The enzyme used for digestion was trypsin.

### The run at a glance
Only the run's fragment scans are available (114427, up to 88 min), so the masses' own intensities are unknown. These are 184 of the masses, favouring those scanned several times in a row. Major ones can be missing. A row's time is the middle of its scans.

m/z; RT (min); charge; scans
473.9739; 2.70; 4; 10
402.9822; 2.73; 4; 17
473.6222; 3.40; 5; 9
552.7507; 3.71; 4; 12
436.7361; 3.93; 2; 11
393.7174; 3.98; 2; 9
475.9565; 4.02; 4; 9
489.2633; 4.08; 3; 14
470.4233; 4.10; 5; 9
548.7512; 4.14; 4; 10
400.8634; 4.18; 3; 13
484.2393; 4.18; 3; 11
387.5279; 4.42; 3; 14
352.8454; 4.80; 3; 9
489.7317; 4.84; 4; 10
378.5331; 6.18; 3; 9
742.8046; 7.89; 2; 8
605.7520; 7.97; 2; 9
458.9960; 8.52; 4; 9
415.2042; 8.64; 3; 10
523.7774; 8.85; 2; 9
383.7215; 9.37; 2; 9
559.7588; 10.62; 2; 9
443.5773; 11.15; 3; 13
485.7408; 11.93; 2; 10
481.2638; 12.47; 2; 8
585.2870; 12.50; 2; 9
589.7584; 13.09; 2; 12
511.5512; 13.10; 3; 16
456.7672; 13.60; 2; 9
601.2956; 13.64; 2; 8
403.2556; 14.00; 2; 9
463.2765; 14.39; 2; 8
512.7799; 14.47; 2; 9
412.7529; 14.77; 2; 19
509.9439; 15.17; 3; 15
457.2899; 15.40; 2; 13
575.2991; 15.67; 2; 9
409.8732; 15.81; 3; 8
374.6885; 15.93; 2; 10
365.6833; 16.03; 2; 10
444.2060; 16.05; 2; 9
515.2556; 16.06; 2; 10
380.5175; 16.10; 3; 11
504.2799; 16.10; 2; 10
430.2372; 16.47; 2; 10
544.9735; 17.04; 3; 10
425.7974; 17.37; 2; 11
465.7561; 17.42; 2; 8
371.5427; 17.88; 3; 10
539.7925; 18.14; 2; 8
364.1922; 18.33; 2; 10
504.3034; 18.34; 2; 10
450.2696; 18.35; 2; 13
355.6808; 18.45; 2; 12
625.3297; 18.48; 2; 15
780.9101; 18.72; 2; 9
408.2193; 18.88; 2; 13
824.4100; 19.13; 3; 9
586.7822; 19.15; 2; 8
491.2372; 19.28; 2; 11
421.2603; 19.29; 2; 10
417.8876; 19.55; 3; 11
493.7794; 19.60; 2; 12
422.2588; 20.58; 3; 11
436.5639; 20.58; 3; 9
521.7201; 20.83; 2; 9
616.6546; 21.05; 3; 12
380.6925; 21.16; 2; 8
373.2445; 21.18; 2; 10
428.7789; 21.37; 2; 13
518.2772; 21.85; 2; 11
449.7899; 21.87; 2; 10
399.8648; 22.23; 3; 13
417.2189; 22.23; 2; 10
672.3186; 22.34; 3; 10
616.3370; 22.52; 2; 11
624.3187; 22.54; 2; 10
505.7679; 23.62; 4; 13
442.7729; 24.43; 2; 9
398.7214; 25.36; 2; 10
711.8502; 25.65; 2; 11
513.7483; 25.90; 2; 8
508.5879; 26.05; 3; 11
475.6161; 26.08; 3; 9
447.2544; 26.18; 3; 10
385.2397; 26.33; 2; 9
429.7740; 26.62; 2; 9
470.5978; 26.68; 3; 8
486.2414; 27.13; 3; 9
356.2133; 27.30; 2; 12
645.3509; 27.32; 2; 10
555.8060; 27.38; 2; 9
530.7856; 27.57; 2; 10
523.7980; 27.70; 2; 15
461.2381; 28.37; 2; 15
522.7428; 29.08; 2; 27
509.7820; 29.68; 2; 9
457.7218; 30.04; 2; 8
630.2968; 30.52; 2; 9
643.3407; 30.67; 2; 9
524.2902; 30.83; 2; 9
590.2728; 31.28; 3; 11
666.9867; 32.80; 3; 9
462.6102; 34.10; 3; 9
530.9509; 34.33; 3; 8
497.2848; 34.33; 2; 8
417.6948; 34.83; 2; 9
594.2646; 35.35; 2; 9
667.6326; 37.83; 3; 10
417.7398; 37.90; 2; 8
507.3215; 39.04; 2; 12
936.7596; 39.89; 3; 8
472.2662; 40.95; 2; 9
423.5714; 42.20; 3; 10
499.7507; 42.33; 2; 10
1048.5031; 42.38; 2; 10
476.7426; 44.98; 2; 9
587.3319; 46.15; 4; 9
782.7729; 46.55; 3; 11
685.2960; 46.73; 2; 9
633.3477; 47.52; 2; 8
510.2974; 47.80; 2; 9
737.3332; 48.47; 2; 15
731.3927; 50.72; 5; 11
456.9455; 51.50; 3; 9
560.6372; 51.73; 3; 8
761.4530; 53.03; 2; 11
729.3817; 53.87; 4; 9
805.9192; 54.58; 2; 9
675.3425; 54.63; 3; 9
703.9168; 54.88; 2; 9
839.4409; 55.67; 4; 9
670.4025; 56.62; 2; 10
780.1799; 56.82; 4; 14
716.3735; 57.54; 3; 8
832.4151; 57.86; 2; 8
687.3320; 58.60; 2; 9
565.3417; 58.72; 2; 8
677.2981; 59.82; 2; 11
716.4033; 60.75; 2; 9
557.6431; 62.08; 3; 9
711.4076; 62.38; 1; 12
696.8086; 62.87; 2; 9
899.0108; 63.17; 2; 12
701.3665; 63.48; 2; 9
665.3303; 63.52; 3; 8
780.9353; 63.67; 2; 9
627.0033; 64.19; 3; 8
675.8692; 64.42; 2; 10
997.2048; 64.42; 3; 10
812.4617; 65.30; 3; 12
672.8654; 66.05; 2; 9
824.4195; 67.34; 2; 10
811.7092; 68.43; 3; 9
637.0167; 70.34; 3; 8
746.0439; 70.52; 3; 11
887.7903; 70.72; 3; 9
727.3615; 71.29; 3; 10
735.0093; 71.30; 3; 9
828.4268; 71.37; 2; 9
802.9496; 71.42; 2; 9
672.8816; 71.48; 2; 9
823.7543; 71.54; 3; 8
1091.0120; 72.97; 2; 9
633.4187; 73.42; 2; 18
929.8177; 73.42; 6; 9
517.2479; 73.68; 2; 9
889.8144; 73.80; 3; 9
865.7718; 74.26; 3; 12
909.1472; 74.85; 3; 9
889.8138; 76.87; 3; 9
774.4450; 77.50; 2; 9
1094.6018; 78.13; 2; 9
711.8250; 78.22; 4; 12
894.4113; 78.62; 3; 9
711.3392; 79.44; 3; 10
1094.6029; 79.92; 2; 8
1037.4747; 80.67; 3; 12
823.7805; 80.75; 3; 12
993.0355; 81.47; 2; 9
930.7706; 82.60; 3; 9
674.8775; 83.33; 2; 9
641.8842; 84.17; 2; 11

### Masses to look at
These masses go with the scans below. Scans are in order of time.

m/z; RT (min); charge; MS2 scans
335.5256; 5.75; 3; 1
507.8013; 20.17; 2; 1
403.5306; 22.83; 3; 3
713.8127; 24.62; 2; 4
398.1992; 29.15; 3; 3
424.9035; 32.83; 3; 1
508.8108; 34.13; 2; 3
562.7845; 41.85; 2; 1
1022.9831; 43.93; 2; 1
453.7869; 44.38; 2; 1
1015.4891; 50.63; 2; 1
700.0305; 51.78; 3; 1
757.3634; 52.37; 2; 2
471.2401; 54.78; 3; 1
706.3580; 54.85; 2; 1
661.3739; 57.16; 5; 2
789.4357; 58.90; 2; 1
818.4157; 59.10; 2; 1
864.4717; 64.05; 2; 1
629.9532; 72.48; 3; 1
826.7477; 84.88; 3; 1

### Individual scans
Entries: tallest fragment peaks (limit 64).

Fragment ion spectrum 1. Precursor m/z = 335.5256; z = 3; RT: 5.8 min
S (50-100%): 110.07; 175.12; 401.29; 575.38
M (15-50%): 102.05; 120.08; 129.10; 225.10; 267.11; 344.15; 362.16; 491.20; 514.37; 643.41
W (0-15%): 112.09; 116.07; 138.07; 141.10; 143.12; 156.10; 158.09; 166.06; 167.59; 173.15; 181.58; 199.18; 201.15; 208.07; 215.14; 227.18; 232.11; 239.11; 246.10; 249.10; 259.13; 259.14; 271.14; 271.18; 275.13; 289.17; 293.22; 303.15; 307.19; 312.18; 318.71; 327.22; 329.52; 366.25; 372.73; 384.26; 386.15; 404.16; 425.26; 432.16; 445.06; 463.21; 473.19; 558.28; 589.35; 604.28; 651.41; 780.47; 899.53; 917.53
Likeliest peptide: SHHEILLR
Certainty: confident
Lower-ranked matches: -
What each peak is:
102.05	immonium E
110.07	immonium H
112.09	immonium R-NH3
158.09	y1-NH3
175.12	y1
181.58	b3(2+)
199.18	internal IL-CO
201.15	y3(2+)
225.10	b2
227.18	internal IL
239.11	internal HE-CO
246.10	b4(2+)
249.10	internal HE-H2O
267.11	internal HE
271.18	y2-NH3
275.13	internal HH
329.52	prec-H2O(3+)
344.15	b3-H2O
362.16	b3
384.26	y3-NH3
401.29	y3
463.21	a4
473.19	b4-H2O
491.20	b4
514.37	y4
604.28	b5
643.41	y5
780.47	y6
899.53	y7-H2O
917.53	y7

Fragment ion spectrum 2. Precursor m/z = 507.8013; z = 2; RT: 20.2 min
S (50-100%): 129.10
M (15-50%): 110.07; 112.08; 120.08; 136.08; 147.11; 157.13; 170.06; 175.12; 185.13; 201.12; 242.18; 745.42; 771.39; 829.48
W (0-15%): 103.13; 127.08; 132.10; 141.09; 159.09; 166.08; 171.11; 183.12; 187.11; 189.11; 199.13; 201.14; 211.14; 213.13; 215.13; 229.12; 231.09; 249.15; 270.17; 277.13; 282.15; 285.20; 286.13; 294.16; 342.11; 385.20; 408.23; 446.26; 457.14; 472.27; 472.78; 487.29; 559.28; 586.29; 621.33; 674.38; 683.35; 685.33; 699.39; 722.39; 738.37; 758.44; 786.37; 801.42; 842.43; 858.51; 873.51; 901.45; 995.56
Likeliest peptide: ALADVVVQAK at M+1
Certainty: tentative
Lower-ranked matches: -
What each peak is:
129.10	y1-H2O
157.13	a2
201.12	y2-NH3
758.44	y7
829.48	y8

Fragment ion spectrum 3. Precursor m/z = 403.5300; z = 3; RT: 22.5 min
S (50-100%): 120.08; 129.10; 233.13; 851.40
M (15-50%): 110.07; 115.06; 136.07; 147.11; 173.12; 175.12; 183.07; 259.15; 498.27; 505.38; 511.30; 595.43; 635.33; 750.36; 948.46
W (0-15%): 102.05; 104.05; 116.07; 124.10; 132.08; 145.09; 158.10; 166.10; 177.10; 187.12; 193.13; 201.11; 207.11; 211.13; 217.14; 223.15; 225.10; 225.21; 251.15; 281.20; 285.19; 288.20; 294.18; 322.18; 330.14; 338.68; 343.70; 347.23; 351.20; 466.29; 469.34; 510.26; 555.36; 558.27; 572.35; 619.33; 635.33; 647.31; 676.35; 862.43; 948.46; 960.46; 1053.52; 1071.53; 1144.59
Likeliest peptide: M(ox)LPTDHFGFK
Certainty: fairly confident
Lower-ranked matches: -
What each peak is:
104.05	immonium M
110.07	immonium H
120.08	immonium F
147.11	y1
233.13	a2
294.18	y2
351.20	y3
498.27	y4
510.26	b5-CH4SO
635.33	y5
647.31	b6-CH4SO
750.36	y6
851.40	y7
948.46	y8

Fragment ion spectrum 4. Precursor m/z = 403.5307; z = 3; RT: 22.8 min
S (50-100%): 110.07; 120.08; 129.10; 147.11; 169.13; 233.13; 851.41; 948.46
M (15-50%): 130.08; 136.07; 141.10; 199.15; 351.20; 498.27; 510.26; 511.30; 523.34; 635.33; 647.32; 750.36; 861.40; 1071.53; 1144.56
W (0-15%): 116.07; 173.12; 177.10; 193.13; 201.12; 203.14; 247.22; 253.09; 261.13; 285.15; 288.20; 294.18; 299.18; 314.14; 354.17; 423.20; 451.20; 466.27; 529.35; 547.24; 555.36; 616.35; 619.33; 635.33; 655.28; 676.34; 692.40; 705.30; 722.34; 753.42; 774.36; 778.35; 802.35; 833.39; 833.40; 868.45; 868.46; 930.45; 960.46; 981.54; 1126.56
Same precursor as scan 3 and at about the same time. Shared peaks include scan 3's y1, y2, y3, y4, y5, y6, y7 and y8.
Likeliest peptide: M(ox)LPTDHFGFK
Certainty: confident
Lower-ranked matches: -
What each peak is:
110.07	immonium H
120.08	immonium F
147.11	y1
233.13	a2
253.09	internal DH
261.13	b2
294.18	y2
314.14	internal PTD
351.20	y3
451.20	internal PTDH
498.27	y4
510.26	b5-CH4SO
635.33	y5
647.32	b6-CH4SO
655.28	internal PTDHFG
750.36	y6
833.39	y7-H2O
851.41	y7
930.45	y8-H2O
948.46	y8

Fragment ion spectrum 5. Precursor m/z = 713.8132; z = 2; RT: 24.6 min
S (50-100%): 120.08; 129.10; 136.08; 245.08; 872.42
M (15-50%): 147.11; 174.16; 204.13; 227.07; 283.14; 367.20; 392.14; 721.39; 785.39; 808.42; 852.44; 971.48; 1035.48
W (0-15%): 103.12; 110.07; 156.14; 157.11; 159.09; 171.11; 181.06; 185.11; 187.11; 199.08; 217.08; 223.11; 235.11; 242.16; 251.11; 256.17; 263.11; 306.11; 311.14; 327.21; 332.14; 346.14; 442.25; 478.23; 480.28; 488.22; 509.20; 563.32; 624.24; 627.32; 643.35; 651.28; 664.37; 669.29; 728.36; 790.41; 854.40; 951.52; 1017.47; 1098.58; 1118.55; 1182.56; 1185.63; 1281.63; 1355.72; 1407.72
Likeliest peptide: EDFYSGTM(ox)IYGK
Certainty: confident
Lower-ranked matches: -
What each peak is:
120.08	immonium F
129.10	y1-H2O
136.08	immonium Y
187.11	y2-NH3
204.13	y2
217.08	a2
227.07	b2-H2O
245.08	b2
283.14	internal FY-CO
306.11	internal GTM(ox)
311.14	internal FY
367.20	y3
392.14	b3
480.28	y4
563.32	y5-CH4SO
627.32	y5
664.37	y6-CH4SO
721.39	y7-CH4SO
728.36	y6
785.39	y7
808.42	y8-CH4SO
872.42	y8
971.48	y9-CH4SO
1017.47	y9-H2O
1035.48	y9
1118.55	y10-CH4SO

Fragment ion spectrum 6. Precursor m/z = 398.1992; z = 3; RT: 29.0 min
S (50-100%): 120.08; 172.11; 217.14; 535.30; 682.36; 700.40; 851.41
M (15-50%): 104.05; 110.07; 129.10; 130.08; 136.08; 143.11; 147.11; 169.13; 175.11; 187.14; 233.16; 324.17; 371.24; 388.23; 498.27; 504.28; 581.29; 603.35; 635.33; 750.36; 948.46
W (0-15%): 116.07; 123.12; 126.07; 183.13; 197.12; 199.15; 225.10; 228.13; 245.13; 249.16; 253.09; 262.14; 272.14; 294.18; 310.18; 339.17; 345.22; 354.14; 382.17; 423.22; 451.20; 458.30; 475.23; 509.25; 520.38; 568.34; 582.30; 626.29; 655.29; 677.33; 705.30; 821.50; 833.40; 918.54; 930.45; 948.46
Relative to scan 3, the neutral mass is about 15.99 Da lighter. Shared peaks include that scan's y1, y2, y4, y5, y6, y7 and y8.
Likeliest peptide: MLPTDHFGFK
Certainty: confident
Lower-ranked matches: -
What each peak is:
104.05	immonium M
110.07	immonium H
120.08	immonium F
147.11	y1
217.14	a2
245.13	b2
294.18	y2
354.14	internal TDH
451.20	internal PTDH
498.27	y4
635.33	y5
750.36	y6
833.40	y7-H2O
851.41	y7
930.45	y8-H2O
948.46	y8

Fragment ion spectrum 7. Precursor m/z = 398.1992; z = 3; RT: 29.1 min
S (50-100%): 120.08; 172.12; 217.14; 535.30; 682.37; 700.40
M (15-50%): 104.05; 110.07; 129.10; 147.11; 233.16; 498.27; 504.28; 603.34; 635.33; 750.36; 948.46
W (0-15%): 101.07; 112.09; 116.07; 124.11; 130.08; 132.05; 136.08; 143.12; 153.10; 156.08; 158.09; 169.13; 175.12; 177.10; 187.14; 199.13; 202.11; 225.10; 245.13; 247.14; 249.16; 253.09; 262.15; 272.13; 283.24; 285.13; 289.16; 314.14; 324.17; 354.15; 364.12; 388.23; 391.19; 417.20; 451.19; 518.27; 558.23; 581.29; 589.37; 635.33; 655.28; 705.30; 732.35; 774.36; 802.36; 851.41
Same precursor as scan 6 and at about the same time. The peaks in common include scan 6's b2, y1, y4, y5, y6, y7 and y8.
Likeliest peptide: MLPTDHFGFK
Certainty: fairly confident
Lower-ranked matches: -
What each peak is:
104.05	immonium M
110.07	immonium H
120.08	immonium F
129.10	y1-H2O
147.11	y1
217.14	a2
245.13	b2
314.14	internal PTD
417.20	y7-H2O(2+)
451.19	internal PTDH
498.27	y4
635.33	y5
655.28	internal PTDHFG
732.35	y6-H2O
750.36	y6
851.41	y7
948.46	y8

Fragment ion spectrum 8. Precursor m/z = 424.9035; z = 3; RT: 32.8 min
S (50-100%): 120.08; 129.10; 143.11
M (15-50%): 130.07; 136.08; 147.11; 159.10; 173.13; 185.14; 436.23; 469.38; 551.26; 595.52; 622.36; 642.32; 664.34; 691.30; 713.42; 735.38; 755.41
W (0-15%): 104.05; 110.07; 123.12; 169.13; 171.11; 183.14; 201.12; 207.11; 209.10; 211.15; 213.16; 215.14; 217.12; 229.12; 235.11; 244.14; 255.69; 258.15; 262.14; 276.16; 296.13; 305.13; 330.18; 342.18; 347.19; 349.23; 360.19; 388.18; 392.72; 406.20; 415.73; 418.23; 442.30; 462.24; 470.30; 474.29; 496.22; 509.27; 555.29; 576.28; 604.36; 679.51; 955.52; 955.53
Likeliest peptide: AVFSLLSHAAEK
Certainty: confident
Lower-ranked matches: -
What each peak is:
110.07	immonium H
120.08	immonium F
129.10	y1-H2O
130.07	y2-NH3(2+)
147.11	y1
171.11	b2
258.15	y2-H2O
276.16	y2
296.13	internal SHA
347.19	y3
418.23	y4
555.29	y5
642.32	y6
755.41	y7
955.52	y9
Probable second peptide in the scan: IKDILDNWEK (3+, m/z 425.23): y3 462.24, b4 470.30, y4 576.28, y5 691.30

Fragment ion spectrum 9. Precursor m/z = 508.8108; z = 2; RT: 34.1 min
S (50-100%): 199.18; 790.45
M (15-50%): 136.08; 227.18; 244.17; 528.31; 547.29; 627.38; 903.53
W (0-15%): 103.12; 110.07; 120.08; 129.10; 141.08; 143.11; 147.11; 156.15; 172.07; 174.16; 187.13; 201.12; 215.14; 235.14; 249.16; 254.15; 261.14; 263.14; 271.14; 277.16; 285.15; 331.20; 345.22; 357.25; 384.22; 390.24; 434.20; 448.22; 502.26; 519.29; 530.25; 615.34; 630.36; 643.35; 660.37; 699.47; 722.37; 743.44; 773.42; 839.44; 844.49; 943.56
Likeliest peptide: ILYVGNLPK
Certainty: confident
Lower-ranked matches: -
What each peak is:
129.10	y1-H2O
136.08	immonium Y
199.18	a2
227.18	b2
235.14	internal YV-CO
244.17	y2
249.16	internal LY-CO
263.14	internal YV
277.16	internal LY
357.25	y3
384.22	internal VGNL
390.24	b3
434.20	internal YVGN
528.31	y5
627.38	y6
643.35	b6-NH3
660.37	b6
773.42	y7-NH3
790.45	y7
903.53	y8

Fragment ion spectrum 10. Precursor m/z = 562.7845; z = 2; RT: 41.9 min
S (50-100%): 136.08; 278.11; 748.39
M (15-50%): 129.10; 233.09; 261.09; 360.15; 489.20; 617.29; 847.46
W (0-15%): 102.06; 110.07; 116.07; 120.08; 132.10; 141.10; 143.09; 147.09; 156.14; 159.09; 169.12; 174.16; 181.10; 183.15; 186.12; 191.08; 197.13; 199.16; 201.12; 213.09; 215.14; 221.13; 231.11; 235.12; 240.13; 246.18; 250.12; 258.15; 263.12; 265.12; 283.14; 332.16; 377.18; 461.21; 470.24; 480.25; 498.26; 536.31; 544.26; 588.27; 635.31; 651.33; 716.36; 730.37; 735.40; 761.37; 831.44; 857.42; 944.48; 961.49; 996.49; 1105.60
Likeliest peptide: YNVPDFEKI
Certainty: confident
Lower-ranked matches: -
What each peak is:
102.06	immonium E
120.08	immonium F
132.10	y1
136.08	immonium Y
197.13	internal VP
240.13	internal EK-H2O
250.12	a2
258.15	internal EK
278.11	b2
360.15	b3-NH3
377.18	b3
489.20	internal PDFE
536.31	y4
617.29	internal PDFEK
651.33	y5
730.37	y6-H2O
748.39	y6
847.46	y7
944.48	y8-NH3
961.49	y8

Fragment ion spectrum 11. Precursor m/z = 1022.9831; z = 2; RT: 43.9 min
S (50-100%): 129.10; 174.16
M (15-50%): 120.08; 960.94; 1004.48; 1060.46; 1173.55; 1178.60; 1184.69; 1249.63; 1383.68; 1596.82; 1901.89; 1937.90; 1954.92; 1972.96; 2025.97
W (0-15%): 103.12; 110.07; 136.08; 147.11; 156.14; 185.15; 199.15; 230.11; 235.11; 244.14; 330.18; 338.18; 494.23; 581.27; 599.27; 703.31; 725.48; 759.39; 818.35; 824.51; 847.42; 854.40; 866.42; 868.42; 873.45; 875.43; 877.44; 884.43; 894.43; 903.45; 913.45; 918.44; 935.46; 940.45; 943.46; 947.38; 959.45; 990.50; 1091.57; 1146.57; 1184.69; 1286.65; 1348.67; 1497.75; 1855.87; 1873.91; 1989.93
Likeliest peptide: IGTM(ox)ENPIIIESYDDYR
Certainty: confident
Lower-ranked matches: -
What each peak is:
136.08	immonium Y
338.18	y2
818.35	y6
854.40	b8-H2O
947.38	y7
1060.46	y8
1173.55	y9
1286.65	y10
1383.68	y11
1497.75	y12

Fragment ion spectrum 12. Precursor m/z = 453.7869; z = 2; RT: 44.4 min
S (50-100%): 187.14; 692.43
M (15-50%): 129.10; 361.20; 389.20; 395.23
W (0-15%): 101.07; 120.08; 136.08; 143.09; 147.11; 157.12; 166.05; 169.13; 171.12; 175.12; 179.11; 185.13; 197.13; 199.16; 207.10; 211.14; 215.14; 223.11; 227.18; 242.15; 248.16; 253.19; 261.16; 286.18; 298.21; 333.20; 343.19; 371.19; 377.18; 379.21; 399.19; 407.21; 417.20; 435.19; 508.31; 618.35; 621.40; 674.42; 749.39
Likeliest peptide: TIALIFTK
Certainty: confident
Lower-ranked matches: -
What each peak is:
120.08	immonium F
129.10	y1-H2O
185.13	internal IA
187.14	a2
197.13	b2-H2O
215.14	b2
227.18	internal LI
248.16	y2
261.16	internal IF
286.18	b3
298.21	internal IAL
395.23	y3
508.31	y4
621.40	y5
674.42	y6-H2O
692.43	y6

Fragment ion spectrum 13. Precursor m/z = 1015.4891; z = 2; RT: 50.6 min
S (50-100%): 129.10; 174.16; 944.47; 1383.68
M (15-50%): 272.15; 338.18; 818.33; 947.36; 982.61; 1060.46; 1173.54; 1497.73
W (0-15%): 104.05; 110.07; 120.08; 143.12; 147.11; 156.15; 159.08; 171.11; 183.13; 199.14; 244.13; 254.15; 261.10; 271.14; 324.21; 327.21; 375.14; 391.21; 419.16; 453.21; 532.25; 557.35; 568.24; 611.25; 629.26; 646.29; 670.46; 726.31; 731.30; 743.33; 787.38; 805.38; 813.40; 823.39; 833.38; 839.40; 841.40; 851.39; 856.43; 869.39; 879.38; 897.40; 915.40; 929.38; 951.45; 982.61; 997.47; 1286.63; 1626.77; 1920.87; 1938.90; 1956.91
Likeliest peptide: IGTMENPIIIESYDDYR at M+1
Certainty: confident
Lower-ranked matches: -
What each peak is:
143.12	a2
171.11	b2
254.15	b3-H2O
338.18	y2
419.16	internal GTME
453.21	y3
568.24	y4
629.26	b6-NH3
646.29	b6
726.31	b7-NH3
731.30	y5
743.33	b7
805.38	y13-NH3(2+)
818.33	y6
839.40	b8-NH3
856.43	b8
1060.46	y8
1173.54	y9
1286.63	y10
1383.68	y11
1497.73	y12
1626.77	y13

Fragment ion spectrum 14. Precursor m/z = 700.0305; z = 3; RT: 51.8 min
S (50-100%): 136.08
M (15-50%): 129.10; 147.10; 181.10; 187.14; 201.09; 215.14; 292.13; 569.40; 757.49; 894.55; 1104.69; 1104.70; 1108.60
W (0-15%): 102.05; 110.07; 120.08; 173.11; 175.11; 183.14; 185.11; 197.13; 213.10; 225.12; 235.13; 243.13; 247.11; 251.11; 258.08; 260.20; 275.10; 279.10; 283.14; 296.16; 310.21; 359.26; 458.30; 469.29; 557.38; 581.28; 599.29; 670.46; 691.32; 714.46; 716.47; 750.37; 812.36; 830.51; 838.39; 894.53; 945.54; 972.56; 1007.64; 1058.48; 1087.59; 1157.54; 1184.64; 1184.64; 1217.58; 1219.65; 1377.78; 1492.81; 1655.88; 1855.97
Likeliest peptide: ELAEYDSGEPLHSLVILGR
Certainty: confident
Lower-ranked matches: -
What each peak is:
102.05	a1
110.07	immonium H
136.08	immonium Y
173.11	y3(2+)
215.14	a2
243.13	b2
296.16	b3-H2O
458.30	y4
557.38	y5
670.46	y6
757.49	y7
894.55	y8
1007.64	y9
1104.69	y10
1377.78	y13
1492.81	y14
1655.88	y15
1855.97	y17
Probable second peptide in the scan: YQYDNFPLVLK (2+, m/z 700.37): y2 260.20, b2 292.13, y5 569.40, y6 716.47, y7 830.51, y8 945.54, y9 1108.60

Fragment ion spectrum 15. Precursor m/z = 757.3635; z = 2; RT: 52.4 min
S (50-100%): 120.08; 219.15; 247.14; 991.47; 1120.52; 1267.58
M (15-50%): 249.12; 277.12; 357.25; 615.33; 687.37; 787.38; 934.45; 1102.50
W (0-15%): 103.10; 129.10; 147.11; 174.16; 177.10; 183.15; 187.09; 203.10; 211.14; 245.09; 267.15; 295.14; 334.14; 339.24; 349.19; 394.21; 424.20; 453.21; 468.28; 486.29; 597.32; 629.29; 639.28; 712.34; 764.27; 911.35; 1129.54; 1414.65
Likeliest peptide: VFFEGFGDEEPLK
Certainty: fairly confident
Lower-ranked matches: VFFEGFGDEEPIK, doubtful
The I/L forms fit the peaks equally well.
What each peak is (best match):
120.08	immonium F
129.10	y1-H2O
147.11	y1
183.15	internal PL-CO
211.14	internal PL
219.15	a2
247.14	b2
249.12	internal FE-CO
267.15	internal FF-CO
277.12	internal FE
295.14	internal FF
334.14	internal FEG
339.24	y3-H2O
357.25	y3
394.21	b3
468.28	y4-H2O
486.29	y4
597.32	y5-H2O
615.33	y5
787.38	y7
934.45	y8
991.47	y9
1102.50	y10-H2O
1120.52	y10
1267.58	y11
1414.65	y12

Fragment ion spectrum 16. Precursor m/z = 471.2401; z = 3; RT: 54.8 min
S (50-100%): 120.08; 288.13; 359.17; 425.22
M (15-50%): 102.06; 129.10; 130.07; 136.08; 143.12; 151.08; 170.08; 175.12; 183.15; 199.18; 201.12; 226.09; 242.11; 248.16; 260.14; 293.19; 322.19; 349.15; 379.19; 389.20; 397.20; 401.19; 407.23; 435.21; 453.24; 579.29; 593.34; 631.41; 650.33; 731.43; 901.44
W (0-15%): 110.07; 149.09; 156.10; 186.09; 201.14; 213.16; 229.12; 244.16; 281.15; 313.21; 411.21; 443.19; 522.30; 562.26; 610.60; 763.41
Likeliest peptide: ANYVAEIAQEFR at M+1
Certainty: confident
Lower-ranked matches: -
What each peak is:
102.06	immonium E
120.08	immonium F
136.08	immonium Y
175.12	y1
186.09	b2
322.19	y2
349.15	b3
562.26	y4-NH3
579.29	y4
650.33	y5
763.41	y6

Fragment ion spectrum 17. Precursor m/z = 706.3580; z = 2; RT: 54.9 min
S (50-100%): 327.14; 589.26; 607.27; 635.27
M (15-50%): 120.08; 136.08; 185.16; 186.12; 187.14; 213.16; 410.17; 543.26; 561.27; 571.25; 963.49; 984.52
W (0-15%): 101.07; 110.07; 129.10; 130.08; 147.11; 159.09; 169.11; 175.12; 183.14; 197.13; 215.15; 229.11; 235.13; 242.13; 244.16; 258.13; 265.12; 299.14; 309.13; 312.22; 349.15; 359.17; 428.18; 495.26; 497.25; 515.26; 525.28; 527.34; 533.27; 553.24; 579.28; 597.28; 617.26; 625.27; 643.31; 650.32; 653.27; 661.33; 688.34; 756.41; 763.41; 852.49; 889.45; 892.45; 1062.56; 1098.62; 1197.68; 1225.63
Likeliest peptide: ANYVAEIAQEFR at M+1
Certainty: fairly confident
Lower-ranked matches: -
What each peak is:
101.07	immonium Q
120.08	immonium F
136.08	immonium Y
175.12	y1
349.15	b3
650.32	y5
661.33	y11-H2O(2+)
763.41	y6
892.45	y7
963.49	y8
1062.56	y9
1225.63	y10

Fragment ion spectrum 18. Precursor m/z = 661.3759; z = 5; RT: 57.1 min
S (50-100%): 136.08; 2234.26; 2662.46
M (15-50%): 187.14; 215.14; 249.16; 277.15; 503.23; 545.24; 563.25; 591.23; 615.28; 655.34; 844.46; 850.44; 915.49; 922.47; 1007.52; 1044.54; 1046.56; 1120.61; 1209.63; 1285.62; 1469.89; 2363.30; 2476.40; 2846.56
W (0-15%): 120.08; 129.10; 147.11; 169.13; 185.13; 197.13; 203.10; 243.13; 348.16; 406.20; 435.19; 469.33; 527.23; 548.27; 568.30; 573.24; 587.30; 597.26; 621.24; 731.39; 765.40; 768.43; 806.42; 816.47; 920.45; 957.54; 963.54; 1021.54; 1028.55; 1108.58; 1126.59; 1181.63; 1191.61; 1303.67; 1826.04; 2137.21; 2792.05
Likeliest peptide: TLLEAIDAIEPPTRPTDKPLRLPLQDVYK
Certainty: fairly confident
Lower-ranked matches: -
What each peak is:
129.10	y1-H2O
136.08	immonium Y
147.11	y1
197.13	b2-H2O
215.14	b2
765.40	y6
844.46	y7-H2O
957.54	y8-H2O
1021.54	b19-NH3(2+)
1469.89	y12
2137.21	y18
2234.26	y19
2363.30	y20
2476.40	y21
2662.46	y23
2846.56	y25

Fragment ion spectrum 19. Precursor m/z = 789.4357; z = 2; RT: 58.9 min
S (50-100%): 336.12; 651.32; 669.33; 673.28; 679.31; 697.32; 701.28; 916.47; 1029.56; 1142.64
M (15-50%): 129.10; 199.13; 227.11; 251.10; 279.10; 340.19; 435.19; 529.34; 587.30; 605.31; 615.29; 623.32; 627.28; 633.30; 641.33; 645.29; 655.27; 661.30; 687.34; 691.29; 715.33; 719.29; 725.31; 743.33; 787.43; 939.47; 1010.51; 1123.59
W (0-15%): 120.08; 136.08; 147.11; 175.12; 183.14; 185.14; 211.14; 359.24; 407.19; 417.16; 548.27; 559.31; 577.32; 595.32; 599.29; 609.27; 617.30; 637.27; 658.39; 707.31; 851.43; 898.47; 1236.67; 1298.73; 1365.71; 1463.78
Likeliest peptide: DYGVLIEKEGIALR at M+2
Certainty: leaning
Lower-ranked matches: -
What each peak is:
136.08	immonium Y
175.12	y1
251.10	a2
279.10	b2
336.12	b3
359.24	y3
407.19	a4
435.19	b4
529.34	y5
548.27	b5
658.39	y6

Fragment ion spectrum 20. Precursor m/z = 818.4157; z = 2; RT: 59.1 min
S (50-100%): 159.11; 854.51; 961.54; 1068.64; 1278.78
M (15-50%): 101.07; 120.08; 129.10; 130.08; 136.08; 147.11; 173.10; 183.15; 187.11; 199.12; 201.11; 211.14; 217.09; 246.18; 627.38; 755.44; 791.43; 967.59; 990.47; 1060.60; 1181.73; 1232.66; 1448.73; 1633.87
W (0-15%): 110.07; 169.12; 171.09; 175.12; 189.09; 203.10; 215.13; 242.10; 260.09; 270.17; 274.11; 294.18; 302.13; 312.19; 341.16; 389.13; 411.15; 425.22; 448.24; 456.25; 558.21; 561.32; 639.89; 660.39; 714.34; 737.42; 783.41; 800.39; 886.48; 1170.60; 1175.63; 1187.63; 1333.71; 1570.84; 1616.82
Likeliest peptide: SVDTGDVGLMVLDSVK at M+1
Certainty: confident
Lower-ranked matches: -
What each peak is:
147.11	y1
187.11	b2
274.11	internal DTG
302.13	b3
389.13	internal DTGD
448.24	y4
561.32	y5
660.39	y6
791.43	y7
961.54	y9
1060.60	y10
1175.63	y11
1232.66	y12
1333.71	y13
1448.73	y14

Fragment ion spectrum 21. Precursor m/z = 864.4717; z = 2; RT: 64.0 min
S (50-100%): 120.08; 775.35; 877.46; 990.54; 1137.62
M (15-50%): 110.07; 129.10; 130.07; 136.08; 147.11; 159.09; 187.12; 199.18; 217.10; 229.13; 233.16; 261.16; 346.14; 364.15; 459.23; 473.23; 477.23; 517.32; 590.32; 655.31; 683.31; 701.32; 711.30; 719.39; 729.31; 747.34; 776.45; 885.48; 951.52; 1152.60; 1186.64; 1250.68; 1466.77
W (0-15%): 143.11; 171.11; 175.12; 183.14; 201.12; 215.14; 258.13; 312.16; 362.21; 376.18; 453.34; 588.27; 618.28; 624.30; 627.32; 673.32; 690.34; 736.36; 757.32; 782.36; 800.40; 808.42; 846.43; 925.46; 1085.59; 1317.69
Likeliest peptide: IFDTLFITGSDTGVIK at M+1
Certainty: fairly confident
Lower-ranked matches: -
What each peak is:
120.08	immonium F
129.10	y1-H2O
233.16	a2
261.16	b2
346.14	internal FDT-H2O
362.21	internal TLF
364.15	internal FDT
459.23	b4-H2O
477.23	b4
590.32	b5
719.39	y7
877.46	y9
951.52	b8
990.54	y10
1137.62	y11
1250.68	y12
1466.77	y14

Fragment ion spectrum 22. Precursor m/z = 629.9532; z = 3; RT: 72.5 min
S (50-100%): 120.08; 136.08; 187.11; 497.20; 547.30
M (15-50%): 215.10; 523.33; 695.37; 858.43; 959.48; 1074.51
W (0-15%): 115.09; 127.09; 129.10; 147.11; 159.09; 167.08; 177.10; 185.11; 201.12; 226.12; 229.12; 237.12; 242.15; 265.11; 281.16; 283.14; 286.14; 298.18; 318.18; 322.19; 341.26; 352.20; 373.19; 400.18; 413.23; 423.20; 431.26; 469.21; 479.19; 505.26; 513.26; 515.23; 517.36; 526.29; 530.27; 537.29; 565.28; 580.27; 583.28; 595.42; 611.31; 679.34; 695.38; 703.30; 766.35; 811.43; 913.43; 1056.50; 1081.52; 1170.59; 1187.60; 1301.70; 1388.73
Likeliest peptide: GFEDAVADPAFWEEFR at M+2
Certainty: tentative
Lower-ranked matches: -
What each peak is:
120.08	immonium F
159.09	immonium W
177.10	a2
226.12	y3(2+)
322.19	y2
580.27	y4
766.35	y5
913.43	y6
1081.52	y8

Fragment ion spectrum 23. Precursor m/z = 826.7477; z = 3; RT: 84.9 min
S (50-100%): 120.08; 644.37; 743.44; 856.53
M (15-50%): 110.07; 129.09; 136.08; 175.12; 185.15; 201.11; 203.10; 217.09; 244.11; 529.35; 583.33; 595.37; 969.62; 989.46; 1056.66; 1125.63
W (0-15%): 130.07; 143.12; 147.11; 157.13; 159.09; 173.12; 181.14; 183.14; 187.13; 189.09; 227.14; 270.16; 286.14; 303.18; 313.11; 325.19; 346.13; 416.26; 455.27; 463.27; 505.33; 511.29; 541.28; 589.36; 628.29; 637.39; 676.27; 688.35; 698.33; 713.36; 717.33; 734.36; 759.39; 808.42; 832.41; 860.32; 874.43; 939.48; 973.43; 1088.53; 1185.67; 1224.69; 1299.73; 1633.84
Likeliest peptide: TDEPTSDNLGFNESIIVDLLQR at M+2
Certainty: confident
Lower-ranked matches: -
What each peak is:
120.08	immonium F
175.12	y1
189.09	a2
217.09	b2
303.18	y2
346.13	b3
416.26	y3
529.35	y4
628.29	internal PTSDNL
644.37	y5
743.44	y6
856.53	y7
860.32	b8
969.62	y8
973.43	b9
1056.66	y9
1185.67	y10
1299.73	y11

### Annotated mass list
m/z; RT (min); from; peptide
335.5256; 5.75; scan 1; SHHEILLR
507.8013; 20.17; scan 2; ALADVVVQAK at M+1 (uncertain)
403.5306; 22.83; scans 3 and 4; M(ox)LPTDHFGFK
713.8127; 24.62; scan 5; EDFYSGTM(ox)IYGK
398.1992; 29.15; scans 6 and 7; MLPTDHFGFK
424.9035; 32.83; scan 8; AVFSLLSHAAEK
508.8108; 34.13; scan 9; ILYVGNLPK
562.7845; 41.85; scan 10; YNVPDFEKI
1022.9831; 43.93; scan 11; IGTM(ox)ENPIIIESYDDYR
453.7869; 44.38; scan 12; TIALIFTK
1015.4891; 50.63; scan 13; IGTMENPIIIESYDDYR at M+1
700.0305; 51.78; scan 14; ELAEYDSGEPLHSLVILGR
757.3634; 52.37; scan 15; VFFEGFGDEEPLK
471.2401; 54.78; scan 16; ANYVAEIAQEFR at M+1
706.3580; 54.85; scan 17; ANYVAEIAQEFR at M+1
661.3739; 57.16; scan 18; TLLEAIDAIEPPTRPTDKPLRLPLQDVYK
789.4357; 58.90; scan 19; DYGVLIEKEGIALR at M+2 (uncertain)
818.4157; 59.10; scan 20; SVDTGDVGLMVLDSVK at M+1
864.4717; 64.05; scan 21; IFDTLFITGSDTGVIK at M+1
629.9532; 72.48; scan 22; GFEDAVADPAFWEEFR at M+2 (uncertain)
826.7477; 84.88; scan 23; TDEPTSDNLGFNESIIVDLLQR at M+2